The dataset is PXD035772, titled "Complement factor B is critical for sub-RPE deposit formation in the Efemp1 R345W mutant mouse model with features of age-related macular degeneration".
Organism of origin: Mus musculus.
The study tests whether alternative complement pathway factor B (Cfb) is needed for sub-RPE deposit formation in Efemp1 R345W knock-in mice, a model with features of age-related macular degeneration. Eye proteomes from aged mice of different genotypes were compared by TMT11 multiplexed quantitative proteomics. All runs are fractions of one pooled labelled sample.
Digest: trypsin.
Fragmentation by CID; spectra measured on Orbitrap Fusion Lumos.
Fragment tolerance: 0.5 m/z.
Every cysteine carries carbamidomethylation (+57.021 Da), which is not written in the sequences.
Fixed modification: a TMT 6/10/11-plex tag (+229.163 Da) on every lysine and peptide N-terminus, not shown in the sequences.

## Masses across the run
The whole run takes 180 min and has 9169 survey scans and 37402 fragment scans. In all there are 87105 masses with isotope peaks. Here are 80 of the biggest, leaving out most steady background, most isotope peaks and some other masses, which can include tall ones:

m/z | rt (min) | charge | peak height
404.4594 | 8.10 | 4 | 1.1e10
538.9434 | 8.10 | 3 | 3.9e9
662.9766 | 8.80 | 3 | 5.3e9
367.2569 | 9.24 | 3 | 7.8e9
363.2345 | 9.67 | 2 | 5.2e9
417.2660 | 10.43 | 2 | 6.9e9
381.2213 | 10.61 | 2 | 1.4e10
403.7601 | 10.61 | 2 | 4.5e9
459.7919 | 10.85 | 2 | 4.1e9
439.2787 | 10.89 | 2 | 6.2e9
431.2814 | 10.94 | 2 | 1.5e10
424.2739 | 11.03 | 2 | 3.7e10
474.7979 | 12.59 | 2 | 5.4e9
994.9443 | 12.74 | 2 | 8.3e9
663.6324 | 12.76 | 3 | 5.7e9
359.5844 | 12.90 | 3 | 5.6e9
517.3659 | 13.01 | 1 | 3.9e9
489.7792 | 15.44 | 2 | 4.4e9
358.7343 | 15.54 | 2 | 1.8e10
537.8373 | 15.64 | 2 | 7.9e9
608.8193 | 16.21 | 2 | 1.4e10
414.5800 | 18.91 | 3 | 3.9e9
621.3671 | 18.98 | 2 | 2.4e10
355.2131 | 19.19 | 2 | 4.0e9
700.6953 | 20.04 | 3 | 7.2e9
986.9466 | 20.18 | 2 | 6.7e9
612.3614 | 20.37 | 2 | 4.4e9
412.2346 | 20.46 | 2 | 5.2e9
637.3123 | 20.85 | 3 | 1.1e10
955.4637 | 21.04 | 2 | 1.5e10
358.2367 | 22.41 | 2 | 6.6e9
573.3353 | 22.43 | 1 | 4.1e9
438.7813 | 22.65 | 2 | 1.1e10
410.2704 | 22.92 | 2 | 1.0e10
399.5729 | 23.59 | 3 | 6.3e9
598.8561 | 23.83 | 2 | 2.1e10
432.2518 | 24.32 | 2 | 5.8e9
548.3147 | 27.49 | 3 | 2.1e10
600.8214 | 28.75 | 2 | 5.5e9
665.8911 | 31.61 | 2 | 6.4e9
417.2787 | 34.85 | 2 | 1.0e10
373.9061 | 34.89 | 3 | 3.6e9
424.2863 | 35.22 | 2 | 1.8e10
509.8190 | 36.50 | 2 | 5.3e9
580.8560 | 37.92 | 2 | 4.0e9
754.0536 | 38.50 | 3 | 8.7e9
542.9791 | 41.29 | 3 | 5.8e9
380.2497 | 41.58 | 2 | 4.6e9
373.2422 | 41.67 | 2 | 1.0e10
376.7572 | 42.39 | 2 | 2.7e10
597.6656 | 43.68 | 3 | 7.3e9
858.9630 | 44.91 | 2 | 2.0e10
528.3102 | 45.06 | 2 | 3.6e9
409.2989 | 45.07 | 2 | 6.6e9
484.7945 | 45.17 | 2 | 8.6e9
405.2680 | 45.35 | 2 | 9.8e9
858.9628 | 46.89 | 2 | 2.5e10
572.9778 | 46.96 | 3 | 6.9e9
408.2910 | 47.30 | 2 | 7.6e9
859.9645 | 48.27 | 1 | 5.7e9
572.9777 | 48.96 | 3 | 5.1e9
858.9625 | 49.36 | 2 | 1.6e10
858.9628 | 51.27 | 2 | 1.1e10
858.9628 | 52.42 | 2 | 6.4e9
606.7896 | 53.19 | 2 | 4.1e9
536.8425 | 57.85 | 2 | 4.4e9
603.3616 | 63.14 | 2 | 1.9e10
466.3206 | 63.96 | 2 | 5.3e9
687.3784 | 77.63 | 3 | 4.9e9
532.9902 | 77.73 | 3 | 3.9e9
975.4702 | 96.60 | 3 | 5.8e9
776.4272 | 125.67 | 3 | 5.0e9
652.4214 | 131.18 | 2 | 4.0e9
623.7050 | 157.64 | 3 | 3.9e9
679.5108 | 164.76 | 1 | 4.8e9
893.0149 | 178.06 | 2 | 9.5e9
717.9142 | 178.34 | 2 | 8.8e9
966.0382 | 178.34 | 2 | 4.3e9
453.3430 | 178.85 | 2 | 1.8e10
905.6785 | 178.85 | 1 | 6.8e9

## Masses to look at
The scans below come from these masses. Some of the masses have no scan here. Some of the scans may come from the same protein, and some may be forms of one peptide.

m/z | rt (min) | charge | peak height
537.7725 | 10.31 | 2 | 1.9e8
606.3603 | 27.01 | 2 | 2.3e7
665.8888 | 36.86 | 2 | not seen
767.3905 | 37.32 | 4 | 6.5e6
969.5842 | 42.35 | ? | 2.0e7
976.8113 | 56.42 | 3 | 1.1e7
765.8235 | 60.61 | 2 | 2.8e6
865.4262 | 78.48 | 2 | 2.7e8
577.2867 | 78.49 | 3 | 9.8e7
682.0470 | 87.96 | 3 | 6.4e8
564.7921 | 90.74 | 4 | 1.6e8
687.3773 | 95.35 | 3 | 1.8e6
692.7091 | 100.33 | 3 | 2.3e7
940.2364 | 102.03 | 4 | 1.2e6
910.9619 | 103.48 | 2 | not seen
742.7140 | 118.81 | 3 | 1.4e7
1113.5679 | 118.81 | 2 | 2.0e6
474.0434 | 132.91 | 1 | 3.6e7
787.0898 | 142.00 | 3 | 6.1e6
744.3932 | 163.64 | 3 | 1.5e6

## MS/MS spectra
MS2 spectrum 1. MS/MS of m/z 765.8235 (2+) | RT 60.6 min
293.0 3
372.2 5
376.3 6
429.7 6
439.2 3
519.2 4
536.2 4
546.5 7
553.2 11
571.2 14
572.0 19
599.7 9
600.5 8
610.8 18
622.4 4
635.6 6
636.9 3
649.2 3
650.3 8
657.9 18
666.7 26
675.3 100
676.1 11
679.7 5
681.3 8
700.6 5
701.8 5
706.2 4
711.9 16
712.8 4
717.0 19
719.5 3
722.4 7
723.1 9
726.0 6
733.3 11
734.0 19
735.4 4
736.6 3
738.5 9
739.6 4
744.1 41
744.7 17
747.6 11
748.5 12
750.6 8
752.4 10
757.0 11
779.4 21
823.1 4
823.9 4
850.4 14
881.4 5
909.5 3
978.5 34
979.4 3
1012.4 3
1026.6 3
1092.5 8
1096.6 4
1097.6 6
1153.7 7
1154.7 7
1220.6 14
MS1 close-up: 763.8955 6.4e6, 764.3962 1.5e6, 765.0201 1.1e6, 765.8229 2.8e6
Assignments:
- y3, 439.2
- y4, 553.2
- y5, 681.3
- y6, 752.4
- y7, 881.4
- y8, 1012.4
- b2, 519.2
- b3, 650.3
- b4, 779.4
- b5, 850.4
- b6, 978.5
- b7, 1092.5
- b8, 1220.6
- y4-NH3, 536.2
- y6-NH3, 735.4
- a3, 622.4
- parent-H2O++, 757.0
- b6 M+1, 979.4
Likeliest peptide: CEMEAQNQEY, 99%
Source protein: Keratin, type I cytoskeletal 15 (Krt15, Q61414) (or a close relative)

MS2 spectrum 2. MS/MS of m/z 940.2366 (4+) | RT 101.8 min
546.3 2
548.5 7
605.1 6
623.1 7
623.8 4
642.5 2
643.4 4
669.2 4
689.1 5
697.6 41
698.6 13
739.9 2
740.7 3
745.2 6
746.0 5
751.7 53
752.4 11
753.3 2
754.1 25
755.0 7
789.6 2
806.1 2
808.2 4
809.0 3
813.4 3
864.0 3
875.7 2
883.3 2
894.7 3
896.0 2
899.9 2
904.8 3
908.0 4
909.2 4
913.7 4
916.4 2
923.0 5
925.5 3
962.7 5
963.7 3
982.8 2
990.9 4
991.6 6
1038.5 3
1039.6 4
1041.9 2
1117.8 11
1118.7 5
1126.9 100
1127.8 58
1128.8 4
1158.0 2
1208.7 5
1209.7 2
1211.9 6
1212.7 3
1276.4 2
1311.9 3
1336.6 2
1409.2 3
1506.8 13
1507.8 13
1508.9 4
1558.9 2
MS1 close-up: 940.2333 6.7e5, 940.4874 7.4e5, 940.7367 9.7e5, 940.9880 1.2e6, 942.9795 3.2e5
Assignments:
- y19++, 1126.9
- y19+++, 751.7
- b4, 546.3
- b7, 813.4
- b9, 1038.5
- b11, 1208.7
- b12, 1336.6
- b13++, 697.6
- b14, 1506.8
- b14++, 754.1
- y19-H2O++, 1117.8
- b11 M+1, 1209.7
- b14 M+1, 1507.8
Likeliest peptide: GDSGPP[+15.9949]GPQGLQGIP[+15.9949]GTGGPP[+15.9949]GENGKP[+15.9949]GEP[+15.9949]GPK, 25%
Source protein: Collagen alpha-1(III) chain (Col3a1, P08121), if the peptide is right

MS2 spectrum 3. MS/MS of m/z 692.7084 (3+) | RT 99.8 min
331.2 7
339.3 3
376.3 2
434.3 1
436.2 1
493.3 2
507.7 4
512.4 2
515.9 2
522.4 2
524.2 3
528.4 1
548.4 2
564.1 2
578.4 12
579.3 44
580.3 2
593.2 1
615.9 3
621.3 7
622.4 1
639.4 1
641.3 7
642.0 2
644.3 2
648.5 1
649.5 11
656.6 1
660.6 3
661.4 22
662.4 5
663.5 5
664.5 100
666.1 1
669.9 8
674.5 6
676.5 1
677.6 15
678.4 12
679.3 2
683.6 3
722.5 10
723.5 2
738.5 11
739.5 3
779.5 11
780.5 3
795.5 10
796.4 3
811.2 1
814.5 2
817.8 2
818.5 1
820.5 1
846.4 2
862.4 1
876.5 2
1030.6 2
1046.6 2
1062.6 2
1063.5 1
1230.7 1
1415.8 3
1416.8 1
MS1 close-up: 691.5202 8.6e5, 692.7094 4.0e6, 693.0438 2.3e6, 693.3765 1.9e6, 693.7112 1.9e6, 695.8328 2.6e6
Assignments:
- y4, 661.4
- y4++, 331.2
- y11++, 649.5
- y12++, 677.6
- b6, 722.5
- b7, 779.5
- b12++, 615.9
- b14, 1415.8
- y4 M+1, 662.4
- b6 M+1, 723.5
- b7 M+1, 780.5
- b14 M+1, 1416.8
Likeliest peptide: GPAGPIGPP[+15.9949]GP[+15.9949]AGQP[+15.9949]GDK, 45%; or GPAGP[+15.9949]IGPP[+15.9949]GPAGQP[+15.9949]GDK, 5%
These differ only in where the modification sits.
Source protein: Collagen alpha-1(III) chain (Col3a1, P08121), if the peptide is right

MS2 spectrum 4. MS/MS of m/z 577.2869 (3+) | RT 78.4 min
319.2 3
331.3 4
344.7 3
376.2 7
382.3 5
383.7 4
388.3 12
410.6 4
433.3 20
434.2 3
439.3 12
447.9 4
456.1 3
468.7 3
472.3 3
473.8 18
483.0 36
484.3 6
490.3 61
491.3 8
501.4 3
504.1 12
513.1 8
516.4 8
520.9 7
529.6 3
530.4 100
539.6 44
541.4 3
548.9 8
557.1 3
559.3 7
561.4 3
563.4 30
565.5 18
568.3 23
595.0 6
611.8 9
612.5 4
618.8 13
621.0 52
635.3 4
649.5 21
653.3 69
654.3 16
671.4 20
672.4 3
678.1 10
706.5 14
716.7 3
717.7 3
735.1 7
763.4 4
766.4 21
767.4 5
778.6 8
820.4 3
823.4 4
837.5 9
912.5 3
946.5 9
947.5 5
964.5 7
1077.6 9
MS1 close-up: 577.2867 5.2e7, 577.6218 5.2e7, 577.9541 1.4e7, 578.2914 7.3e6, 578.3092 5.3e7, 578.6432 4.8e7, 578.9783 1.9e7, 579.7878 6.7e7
Assignments:
- y3, 319.2
- y4, 376.2
- y5, 433.3
- y6, 490.3
- y7, 653.3
- y8, 766.4
- y8++, 383.7
- y12++, 513.1
- b4, 472.3
- b5, 559.3
- b7, 763.4
- b8, 820.4
- b9++, 439.3
- b10, 964.5
- b10++, 483.0
- b11, 1077.6
- b11++, 539.6
- b12++, 621.0
- b17++, 778.6
- y7-H2O, 635.3
- b5-H2O, 541.4
- b10-H2O, 946.5
- b10-H2O++, 473.8
- b11-H2O++, 530.4
- b12-H2O++, 611.8
- b13++ or y15-H2O++, 649.5
- b14++ or y16-H2O++, 678.1
- b6 or b15++, 706.5
- y5 M+1, 434.2
- y6 M+1, 491.3
- y7 M+1, 654.3
- y8 M+1, 767.4
- b10-H2O M+1, 947.5
Likeliest peptide: AGGGSFGGGSLYGGGGSR, 99%
Source protein: Keratin, type I cytoskeletal 15 (Krt15, Q61414) (or a close relative)

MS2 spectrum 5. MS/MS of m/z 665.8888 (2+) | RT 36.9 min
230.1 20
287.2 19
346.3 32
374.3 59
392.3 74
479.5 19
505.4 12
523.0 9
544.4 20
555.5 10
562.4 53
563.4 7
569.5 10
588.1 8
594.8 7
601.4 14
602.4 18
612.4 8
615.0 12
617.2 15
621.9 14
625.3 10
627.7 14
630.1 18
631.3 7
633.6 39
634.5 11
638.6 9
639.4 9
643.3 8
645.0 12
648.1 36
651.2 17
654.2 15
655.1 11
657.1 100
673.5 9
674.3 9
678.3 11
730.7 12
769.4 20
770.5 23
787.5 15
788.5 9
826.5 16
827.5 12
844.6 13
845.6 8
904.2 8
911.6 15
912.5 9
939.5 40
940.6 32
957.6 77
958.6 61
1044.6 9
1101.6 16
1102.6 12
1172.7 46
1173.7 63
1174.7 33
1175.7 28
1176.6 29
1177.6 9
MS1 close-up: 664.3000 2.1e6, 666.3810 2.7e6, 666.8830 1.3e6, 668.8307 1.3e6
Assignments: none made
Likeliest peptide: not identified

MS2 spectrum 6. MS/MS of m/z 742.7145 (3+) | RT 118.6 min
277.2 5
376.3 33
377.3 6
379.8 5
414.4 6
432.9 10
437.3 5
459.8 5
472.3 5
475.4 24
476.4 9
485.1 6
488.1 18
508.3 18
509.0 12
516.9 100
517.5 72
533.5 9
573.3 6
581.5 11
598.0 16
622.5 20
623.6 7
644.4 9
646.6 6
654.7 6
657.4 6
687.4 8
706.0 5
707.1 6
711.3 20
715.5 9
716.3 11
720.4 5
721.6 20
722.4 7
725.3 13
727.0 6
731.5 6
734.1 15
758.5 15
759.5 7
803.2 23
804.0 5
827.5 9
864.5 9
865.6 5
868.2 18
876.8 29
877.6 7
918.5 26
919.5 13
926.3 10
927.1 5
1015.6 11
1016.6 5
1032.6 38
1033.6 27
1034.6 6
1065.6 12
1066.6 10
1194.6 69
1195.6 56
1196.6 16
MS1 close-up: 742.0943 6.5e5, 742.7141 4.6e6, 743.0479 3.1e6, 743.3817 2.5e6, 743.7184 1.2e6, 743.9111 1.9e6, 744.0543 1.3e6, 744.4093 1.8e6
Assignments:
- y1, 376.3
- y2, 475.4
- y3, 622.5
- y5, 864.5
- y5++, 432.9
- y7, 1032.6
- y7++, 516.9
- y8++, 581.5
- y12++, 827.5
- b2, 472.3
- b3, 573.3
- b4, 687.4
- b5, 758.5
- b6, 918.5
- b7, 1065.6
- b7++, 533.5
- b8, 1194.6
- b8++, 598.0
- b12++, 803.2
- b13++, 876.8
- y7-NH3, 1015.6
- b14++ or y14-NH3++, 926.3
- y1 M+1, 377.3
- y2 M+1, 476.4
- y3 M+1, 623.6
- b5 M+1, 759.5
- y5 M+1, 865.6
- b6 M+1, 919.5
- y7-NH3 M+1, 1016.6
- y7 M+1, 1033.6
- b7 M+1, 1066.6
- b8 M+1, 1195.6
Likeliest peptide: EITNACFEPANQM[+15.9949]VK, 99%
Source protein: Tubulin alpha-1B chain (Tuba1b, P05213) (or a close relative)

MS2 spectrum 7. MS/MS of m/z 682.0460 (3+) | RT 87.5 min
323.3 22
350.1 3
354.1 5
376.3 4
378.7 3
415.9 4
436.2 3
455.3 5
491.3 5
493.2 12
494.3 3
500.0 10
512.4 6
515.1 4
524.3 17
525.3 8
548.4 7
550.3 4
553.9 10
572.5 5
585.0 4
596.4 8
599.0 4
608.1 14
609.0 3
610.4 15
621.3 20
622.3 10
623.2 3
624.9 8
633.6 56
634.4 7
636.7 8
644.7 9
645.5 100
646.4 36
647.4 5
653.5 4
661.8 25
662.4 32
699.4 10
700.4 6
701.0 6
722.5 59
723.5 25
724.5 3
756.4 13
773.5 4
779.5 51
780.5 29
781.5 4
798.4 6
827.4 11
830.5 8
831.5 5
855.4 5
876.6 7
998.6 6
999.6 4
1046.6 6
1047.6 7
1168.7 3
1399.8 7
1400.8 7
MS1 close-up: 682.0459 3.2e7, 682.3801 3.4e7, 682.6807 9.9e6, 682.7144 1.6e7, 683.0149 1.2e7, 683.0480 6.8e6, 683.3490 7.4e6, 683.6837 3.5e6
Assignments:
- y1, 376.3
- y2, 491.3
- y3, 548.4
- y4, 645.5
- y4++, 323.3
- y5, 773.5
- y6, 830.5
- y6++, 415.9
- y8, 998.6
- y8++, 500.0
- y10, 1168.7
- y10++, 585.0
- y11++, 633.6
- y12++, 661.8
- b3, 455.3
- b4, 512.4
- b6, 722.5
- b7, 779.5
- b8, 876.6
- b10, 1046.6
- b10++, 524.3
- b11++, 572.5
- b12++, 608.1
- b13++, 636.7
- b14, 1399.8
- y5-NH3, 756.4
- b12-H2O++, 599.0
- y4 M+1, 646.4
- b6 M+1, 723.5
- b7 M+1, 780.5
- y6 M+1, 831.5
- y8 M+1, 999.6
- b14 M+1, 1400.8
Likeliest peptide: GPAGPIGPP[+15.9949]GPAGQPGDK, 75%
Source protein: Collagen alpha-1(III) chain (Col3a1, P08121), if the peptide is right

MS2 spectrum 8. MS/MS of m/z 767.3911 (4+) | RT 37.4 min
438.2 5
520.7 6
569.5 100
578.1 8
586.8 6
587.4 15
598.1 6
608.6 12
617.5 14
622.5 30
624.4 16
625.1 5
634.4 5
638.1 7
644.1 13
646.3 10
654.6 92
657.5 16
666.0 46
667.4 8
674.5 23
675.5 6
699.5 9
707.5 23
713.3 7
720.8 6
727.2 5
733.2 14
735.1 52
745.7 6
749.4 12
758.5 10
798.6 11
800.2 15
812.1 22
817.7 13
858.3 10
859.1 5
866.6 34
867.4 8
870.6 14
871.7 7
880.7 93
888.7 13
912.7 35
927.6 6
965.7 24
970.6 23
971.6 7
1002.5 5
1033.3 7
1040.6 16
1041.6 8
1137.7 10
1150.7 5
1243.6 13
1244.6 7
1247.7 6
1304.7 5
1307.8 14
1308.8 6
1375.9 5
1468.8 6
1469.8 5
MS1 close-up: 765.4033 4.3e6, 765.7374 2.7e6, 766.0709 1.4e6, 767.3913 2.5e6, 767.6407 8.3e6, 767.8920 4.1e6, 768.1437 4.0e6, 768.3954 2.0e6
Assignments:
- y4, 617.5
- y5, 674.5
- y7, 870.6
- y8, 927.6
- y9, 1040.6
- y10, 1137.7
- y10++, 569.5
- y11++, 598.1
- y12, 1307.8
- y12++, 654.6
- y15++, 800.2
- y18++, 912.7
- y21++, 1033.3
- b6, 858.3
- b8, 1002.5
- b10++, 586.8
- b11, 1243.6
- b11++, 622.5
- b13++, 699.5
- b14, 1468.8
- b14++, 735.1
- b16++, 812.1
- b17++, 880.7
- b19++, 965.7
- b19+++, 644.1
- b22+++, 733.2
- b24+++, 798.6
- b25+++, 817.7
- y5-NH3, 657.5
- y5 M+1, 675.5
- y7 M+1, 871.7
- y9 M+1, 1041.6
- b11 M+1, 1244.6
- b14 M+1, 1469.8
Likeliest peptide: GDRGENGSP[+15.9949]GAPGAPGHP[+15.9949]GPP[+15.9949]GPVGPSGK, 65%
Source protein: Collagen alpha-1(III) chain (Col3a1, P08121), if the peptide is right

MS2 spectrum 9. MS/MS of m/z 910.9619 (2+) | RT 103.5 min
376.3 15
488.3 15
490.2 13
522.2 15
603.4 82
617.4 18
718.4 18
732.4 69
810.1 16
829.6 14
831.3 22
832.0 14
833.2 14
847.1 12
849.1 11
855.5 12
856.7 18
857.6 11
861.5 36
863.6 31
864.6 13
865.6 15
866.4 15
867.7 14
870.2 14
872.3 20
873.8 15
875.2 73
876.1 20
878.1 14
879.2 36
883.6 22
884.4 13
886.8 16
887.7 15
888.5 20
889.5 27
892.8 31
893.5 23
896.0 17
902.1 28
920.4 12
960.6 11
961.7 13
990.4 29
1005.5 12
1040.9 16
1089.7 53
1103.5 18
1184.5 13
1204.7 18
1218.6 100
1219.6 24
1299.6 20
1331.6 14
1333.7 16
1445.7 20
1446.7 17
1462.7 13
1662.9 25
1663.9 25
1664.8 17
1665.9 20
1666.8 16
Assignments:
- y1, 376.3
- y3, 603.4
- y4, 718.4
- y6, 960.6
- y7, 1089.7
- y8, 1204.7
- y9, 1333.7
- y10, 1462.7
- b2, 488.3
- b3, 617.4
- b4, 732.4
- b5, 861.5
- b6, 990.4
- b7, 1103.5
- b8, 1218.6
- b9, 1331.6
- b10, 1445.7
- parent-H2O++, 902.1
- b8 M+1, 1219.6
- b10 M+1, 1446.7
Likeliest peptide: EEEDEELDLNK, 99%
Source protein: Wings apart-like protein homolog (Wapl, Q65Z40)

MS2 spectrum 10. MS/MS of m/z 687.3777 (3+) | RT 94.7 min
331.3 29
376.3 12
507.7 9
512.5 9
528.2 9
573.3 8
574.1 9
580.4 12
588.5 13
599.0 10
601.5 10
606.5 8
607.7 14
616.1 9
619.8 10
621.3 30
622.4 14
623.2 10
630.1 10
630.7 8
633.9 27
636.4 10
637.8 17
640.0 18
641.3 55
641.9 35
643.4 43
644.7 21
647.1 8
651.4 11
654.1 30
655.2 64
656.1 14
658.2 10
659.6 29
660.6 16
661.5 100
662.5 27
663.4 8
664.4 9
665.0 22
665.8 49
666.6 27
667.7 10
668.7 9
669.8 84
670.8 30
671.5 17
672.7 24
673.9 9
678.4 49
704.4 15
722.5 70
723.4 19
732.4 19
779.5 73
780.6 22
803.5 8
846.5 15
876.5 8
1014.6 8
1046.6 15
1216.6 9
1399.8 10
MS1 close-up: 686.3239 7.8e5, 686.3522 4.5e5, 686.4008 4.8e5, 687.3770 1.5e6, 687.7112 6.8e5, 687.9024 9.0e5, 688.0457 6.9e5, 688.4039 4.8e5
Assignments:
- y1, 376.3
- y4, 661.5
- y4++, 331.3
- y6, 846.5
- y8, 1014.6
- y11++, 641.3
- y12++, 669.8
- y15++, 803.5
- b4, 512.5
- b6, 722.5
- b7, 779.5
- b8, 876.5
- b10, 1046.6
- b13++, 636.4
- b14, 1399.8
- y4-H2O, 643.4
- b6-H2O, 704.4
- b12-H2O++, 599.0
- y4 M+1, 662.5
- b6 M+1, 723.4
- b7 M+1, 780.6
Likeliest peptide: GPAGPIGPP[+15.9949]GPAGQP[+15.9949]GDK, 40%
Source protein: Collagen alpha-1(III) chain (Col3a1, P08121), if the peptide is right

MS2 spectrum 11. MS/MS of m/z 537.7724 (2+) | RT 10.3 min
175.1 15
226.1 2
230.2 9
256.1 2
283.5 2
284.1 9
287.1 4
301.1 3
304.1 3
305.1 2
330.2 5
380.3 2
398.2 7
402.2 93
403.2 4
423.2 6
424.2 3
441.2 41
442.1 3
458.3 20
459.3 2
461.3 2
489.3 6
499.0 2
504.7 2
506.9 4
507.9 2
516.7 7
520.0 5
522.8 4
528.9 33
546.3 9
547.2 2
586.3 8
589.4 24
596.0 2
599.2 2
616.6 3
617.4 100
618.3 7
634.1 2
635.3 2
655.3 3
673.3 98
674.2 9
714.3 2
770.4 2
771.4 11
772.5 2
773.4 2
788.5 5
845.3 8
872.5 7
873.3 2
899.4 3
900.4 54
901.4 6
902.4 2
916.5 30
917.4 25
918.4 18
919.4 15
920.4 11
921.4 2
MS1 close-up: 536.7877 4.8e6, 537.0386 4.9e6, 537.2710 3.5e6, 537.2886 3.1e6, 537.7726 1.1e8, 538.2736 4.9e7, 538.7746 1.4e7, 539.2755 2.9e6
Assignments:
- y1, 175.1
- y2, 304.1
- y4, 458.3
- y6, 586.3
- y7, 673.3
- y8, 788.5
- b2, 402.2
- b3, 489.3
- b4, 546.3
- b5, 617.4
- b6, 714.3
- b7, 771.4
- b8, 900.4
- y4-NH3, 441.2
- y7-H2O, 655.3
- y8-H2O, 770.4
- b5-H2O, 599.2
- a8, 872.5
- parent-H2O++, 528.9
- b2 M+1, 403.2
- y4-NH3 M+1, 442.1
- y4 M+1, 459.3
- b4 M+1, 547.2
- b5 M+1, 618.3
- y7 M+1, 674.2
- b7 M+1, 772.5
- b8 M+1, 901.4
Likeliest peptide: GDSGAPGER, 99%
Source protein: Collagen alpha-1(III) chain (Col3a1, P08121)

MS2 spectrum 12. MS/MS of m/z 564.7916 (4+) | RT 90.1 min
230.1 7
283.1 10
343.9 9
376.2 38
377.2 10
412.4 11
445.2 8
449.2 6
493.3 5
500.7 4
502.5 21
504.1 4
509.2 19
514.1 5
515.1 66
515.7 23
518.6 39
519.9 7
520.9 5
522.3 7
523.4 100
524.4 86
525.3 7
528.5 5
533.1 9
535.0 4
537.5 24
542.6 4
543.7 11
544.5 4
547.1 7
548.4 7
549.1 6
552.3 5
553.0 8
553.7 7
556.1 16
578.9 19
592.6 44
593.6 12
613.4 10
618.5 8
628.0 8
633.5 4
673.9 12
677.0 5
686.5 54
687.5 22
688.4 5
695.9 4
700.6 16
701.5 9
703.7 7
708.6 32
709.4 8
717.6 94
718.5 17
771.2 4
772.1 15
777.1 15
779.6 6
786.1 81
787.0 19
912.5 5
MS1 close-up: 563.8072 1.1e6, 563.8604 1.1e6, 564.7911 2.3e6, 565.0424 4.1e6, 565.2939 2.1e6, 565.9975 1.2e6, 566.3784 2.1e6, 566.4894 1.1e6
Assignments:
- y1, 376.2
- y2, 523.4
- y3, 686.5
- y3++, 343.9
- y4++, 412.4
- y6++, 537.5
- b2, 445.2
- b4, 613.4
- b5, 700.6
- b7, 912.5
- b8++, 535.0
- b9++, 592.6
- b10++, 673.9
- b11++, 717.6
- b12++, 786.1
- b13+++, 578.9
- b11-H2O++, 708.6
- b12-H2O++, 777.1
- y1 M+1, 377.2
- y3 M+1, 687.5
- b5 M+1, 701.5
Likeliest peptide: QSPASPDRDYSHYFK, 99%
Source protein: Keratin, type I cytoskeletal 15 (Krt15, Q61414) (or a close relative)

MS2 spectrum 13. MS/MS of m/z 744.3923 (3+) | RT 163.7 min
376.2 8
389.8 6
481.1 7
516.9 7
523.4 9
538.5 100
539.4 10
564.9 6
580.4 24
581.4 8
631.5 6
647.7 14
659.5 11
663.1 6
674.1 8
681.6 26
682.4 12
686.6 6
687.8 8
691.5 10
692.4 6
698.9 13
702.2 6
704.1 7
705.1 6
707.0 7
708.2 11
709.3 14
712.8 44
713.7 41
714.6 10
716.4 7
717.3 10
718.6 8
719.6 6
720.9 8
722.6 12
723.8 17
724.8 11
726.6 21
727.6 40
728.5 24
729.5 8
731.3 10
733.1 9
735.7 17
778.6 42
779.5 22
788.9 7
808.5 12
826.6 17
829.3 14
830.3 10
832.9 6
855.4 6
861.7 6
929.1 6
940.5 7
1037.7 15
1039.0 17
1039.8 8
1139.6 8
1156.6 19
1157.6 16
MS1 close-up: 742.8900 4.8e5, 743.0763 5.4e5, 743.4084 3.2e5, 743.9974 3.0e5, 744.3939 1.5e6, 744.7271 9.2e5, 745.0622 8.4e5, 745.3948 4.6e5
Assignments:
- y1, 376.2
- y2, 523.4
- y3, 580.4
- y4, 681.6
- y5, 778.6
- y5++, 389.8
- y7, 1156.6
- b5, 861.7
- b7++, 538.5
- b8++, 647.7
- b9++, 727.6
- b11++, 826.6
- y7-NH3, 1139.6
- y3 M+1, 581.4
- y4 M+1, 682.4
- y5 M+1, 779.5
- y7 M+1, 1157.6
Likeliest peptide: RSIQFVDW[+31.9898]CPTGFK, 90%
Source protein: Tubulin alpha-1B chain (Tuba1b, P05213) (or a close relative)

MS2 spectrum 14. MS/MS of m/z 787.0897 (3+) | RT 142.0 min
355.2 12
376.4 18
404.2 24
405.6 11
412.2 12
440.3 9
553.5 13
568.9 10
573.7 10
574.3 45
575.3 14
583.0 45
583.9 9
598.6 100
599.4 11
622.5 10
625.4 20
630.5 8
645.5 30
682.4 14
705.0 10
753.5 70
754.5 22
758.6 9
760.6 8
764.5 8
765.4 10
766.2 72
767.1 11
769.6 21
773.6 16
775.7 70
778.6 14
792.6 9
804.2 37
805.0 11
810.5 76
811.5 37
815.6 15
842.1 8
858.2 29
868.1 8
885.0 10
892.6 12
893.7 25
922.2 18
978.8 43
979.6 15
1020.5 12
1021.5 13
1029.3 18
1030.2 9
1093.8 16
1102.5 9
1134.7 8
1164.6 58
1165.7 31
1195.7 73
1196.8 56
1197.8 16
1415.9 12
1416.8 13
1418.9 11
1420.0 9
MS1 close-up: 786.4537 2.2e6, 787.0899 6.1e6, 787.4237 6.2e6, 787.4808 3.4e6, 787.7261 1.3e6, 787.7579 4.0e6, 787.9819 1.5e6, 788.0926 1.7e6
Assignments:
- y4, 404.2
- y6, 574.3
- y7, 645.5
- y8, 758.6
- y9, 815.6
- y13, 1195.7
- y13++, 598.6
- y17++, 775.7
- y18++, 804.2
- y19++, 868.1
- b5, 625.4
- b6, 753.5
- b7, 810.5
- b9, 1020.5
- b11, 1164.6
- b11++, 583.0
- b17++, 858.2
- b18++, 893.7
- b19++, 922.2
- b20++, 978.8
- b21++, 1029.3
- b12-H2O++, 630.5
- b16-H2O++, 792.6
- y6 M+1, 575.3
- b6 M+1, 754.5
- b7 M+1, 811.5
- b11 M+1, 1165.7
- y13 M+1, 1196.8
Likeliest peptide: GPP[+15.9949]GAQGPP[+15.9949]GSP[+15.9949]GPLGIAGLTGAR, 30%
Source protein: Collagen alpha-1(III) chain (Col3a1, P08121), if the peptide is right

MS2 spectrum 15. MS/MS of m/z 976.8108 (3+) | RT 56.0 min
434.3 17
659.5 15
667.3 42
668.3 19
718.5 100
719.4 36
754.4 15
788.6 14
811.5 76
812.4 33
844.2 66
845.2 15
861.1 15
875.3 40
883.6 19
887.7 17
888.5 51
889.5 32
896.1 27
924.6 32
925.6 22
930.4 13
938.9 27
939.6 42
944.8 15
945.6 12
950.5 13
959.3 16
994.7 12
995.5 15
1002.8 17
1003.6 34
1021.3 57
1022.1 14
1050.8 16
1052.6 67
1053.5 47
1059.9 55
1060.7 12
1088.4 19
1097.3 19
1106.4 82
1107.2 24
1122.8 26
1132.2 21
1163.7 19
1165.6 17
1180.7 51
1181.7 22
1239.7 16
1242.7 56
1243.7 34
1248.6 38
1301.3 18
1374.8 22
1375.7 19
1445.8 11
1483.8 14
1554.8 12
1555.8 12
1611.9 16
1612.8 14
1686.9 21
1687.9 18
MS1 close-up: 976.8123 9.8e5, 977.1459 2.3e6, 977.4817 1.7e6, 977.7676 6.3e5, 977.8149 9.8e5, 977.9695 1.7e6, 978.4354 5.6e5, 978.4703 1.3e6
Assignments:
- y7, 667.3
- y8, 754.4
- y9, 811.5
- y10, 924.6
- y11, 995.5
- y12, 1052.6
- y13, 1180.7
- y14++, 659.5
- y15, 1374.8
- y16, 1445.8
- y19, 1686.9
- y19++, 844.2
- y20++, 887.7
- y23++, 1021.3
- y25++, 1106.4
- y28++, 1248.6
- b2, 434.3
- b5, 718.5
- b7, 888.5
- b11, 1242.7
- b14, 1483.8
- b15, 1554.8
- b16, 1611.9
- b17++, 875.3
- b18++, 938.9
- b21++, 1059.9
- b22++, 1088.4
- y25-H2O++, 1097.3
- b21-H2O++, 1050.8
- b23-H2O++, 1122.8
- y7 M+1, 668.3
- b5 M+1, 719.4
- y9 M+1, 812.4
- b7 M+1, 889.5
- y10 M+1, 925.6
- y12 M+1, 1053.5
- y13 M+1, 1181.7
- b11 M+1, 1243.7
- y15 M+1, 1375.7
- b15 M+1, 1555.8
- b16 M+1, 1612.8
- y19 M+1, 1687.9
Likeliest peptide: GFP[+15.9949]GNP[+15.9949]GPP[+15.9949]GSP[+15.9949]GAAGHQGAIGSP[+15.9949]GPAGPR, 60%
Source protein: Collagen alpha-1(III) chain (Col3a1, P08121), if the peptide is right

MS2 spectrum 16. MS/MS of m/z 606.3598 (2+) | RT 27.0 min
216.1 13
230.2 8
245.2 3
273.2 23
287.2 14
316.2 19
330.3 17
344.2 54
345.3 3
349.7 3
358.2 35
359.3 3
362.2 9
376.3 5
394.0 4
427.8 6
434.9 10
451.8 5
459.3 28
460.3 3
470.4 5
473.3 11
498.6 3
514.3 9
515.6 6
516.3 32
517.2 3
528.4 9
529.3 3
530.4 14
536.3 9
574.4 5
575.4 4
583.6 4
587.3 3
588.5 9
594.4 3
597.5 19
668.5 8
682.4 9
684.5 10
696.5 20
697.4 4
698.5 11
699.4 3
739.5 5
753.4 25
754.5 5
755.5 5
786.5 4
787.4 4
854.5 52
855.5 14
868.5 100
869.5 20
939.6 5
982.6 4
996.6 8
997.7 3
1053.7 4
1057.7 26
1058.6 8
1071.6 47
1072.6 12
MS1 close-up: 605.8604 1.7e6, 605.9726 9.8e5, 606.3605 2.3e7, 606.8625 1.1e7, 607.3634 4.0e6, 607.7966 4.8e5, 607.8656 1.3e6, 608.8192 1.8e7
Assignments:
- y1, 376.3
- y2, 473.3
- y3, 530.4
- y7, 868.5
- y7++, 434.9
- b1, 287.2
- b2, 344.2
- b6, 682.4
- b7, 739.5
- y5-H2O, 696.5
- y6-H2O, 753.4
- a2, 316.2
- a4, 470.4
- parent-H2O++, 597.5
- y7 M+1, 869.5
Likeliest peptide: GGPGSPGPK, 65%; or NPGPSPGK, 30%
More than one sequence is compatible with the scan.
Source protein: Collagen alpha-1(III) chain (Col3a1, P08121), if the peptide is right

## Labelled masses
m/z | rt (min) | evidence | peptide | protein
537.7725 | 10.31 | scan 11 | GDSGAPGER | Col3a1
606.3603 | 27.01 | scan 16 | GGPGSPGPK (uncertain) | Col3a1, if the peptide is right
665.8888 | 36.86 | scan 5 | not assigned | -
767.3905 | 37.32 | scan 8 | GDRGENGSP[+15.9949]GAPGAPGHP[+15.9949]GPP[+15.9949]GPVGPSGK (uncertain) | Col3a1, if the peptide is right
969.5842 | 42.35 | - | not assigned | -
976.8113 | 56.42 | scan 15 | GFP[+15.9949]GNP[+15.9949]GPP[+15.9949]GSP[+15.9949]GAAGHQGAIGSP[+15.9949]GPAGPR (uncertain) | Col3a1, if the peptide is right
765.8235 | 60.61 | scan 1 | CEMEAQNQEY | Krt15 (or a close relative)
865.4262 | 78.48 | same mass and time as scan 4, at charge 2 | AGGGSFGGGSLYGGGGSR | Krt15 (or a close relative)
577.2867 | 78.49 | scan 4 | AGGGSFGGGSLYGGGGSR | Krt15 (or a close relative)
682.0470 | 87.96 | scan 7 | GPAGPIGPP[+15.9949]GPAGQPGDK (uncertain) | Col3a1, if the peptide is right
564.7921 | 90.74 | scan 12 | QSPASPDRDYSHYFK | Krt15 (or a close relative)
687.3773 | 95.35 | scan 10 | GPAGPIGPP[+15.9949]GPAGQP[+15.9949]GDK (only a guess) | Col3a1, if the peptide is right
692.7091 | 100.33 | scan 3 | GPAGPIGPP[+15.9949]GP[+15.9949]AGQP[+15.9949]GDK (only a guess) | Col3a1, if the peptide is right
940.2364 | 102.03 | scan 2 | GDSGPP[+15.9949]GPQGLQGIP[+15.9949]GTGGPP[+15.9949]GENGKP[+15.9949]GEP[+15.9949]GPK (only a guess) | Col3a1, if the peptide is right
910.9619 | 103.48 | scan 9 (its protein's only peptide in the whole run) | EEEDEELDLNK | Wapl (rests on one peptide)
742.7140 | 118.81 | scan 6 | EITNACFEPANQM[+15.9949]VK | Tuba1b (or a close relative)
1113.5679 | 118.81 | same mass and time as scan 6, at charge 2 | EITNACFEPANQM[+15.9949]VK | Tuba1b (or a close relative)
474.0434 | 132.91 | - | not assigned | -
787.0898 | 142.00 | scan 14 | GPP[+15.9949]GAQGPP[+15.9949]GSP[+15.9949]GPLGIAGLTGAR (only a guess) | Col3a1, if the peptide is right
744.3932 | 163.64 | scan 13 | RSIQFVDW[+31.9898]CPTGFK | Tuba1b (or a close relative)

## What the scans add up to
- Scans 1, 4 and 12: 3 peptides of Keratin, type I cytoskeletal 15 (Krt15, Q61414). These scans cover residues 24-41, 137-151 and 373-382 of its 452 residues.
- Scans 6 and 13: 2 peptides of Tubulin alpha-1B chain (Tuba1b, P05213). These scans cover residues 290-304 and 339-352 of its 451 residues. Each could also come from a close relative.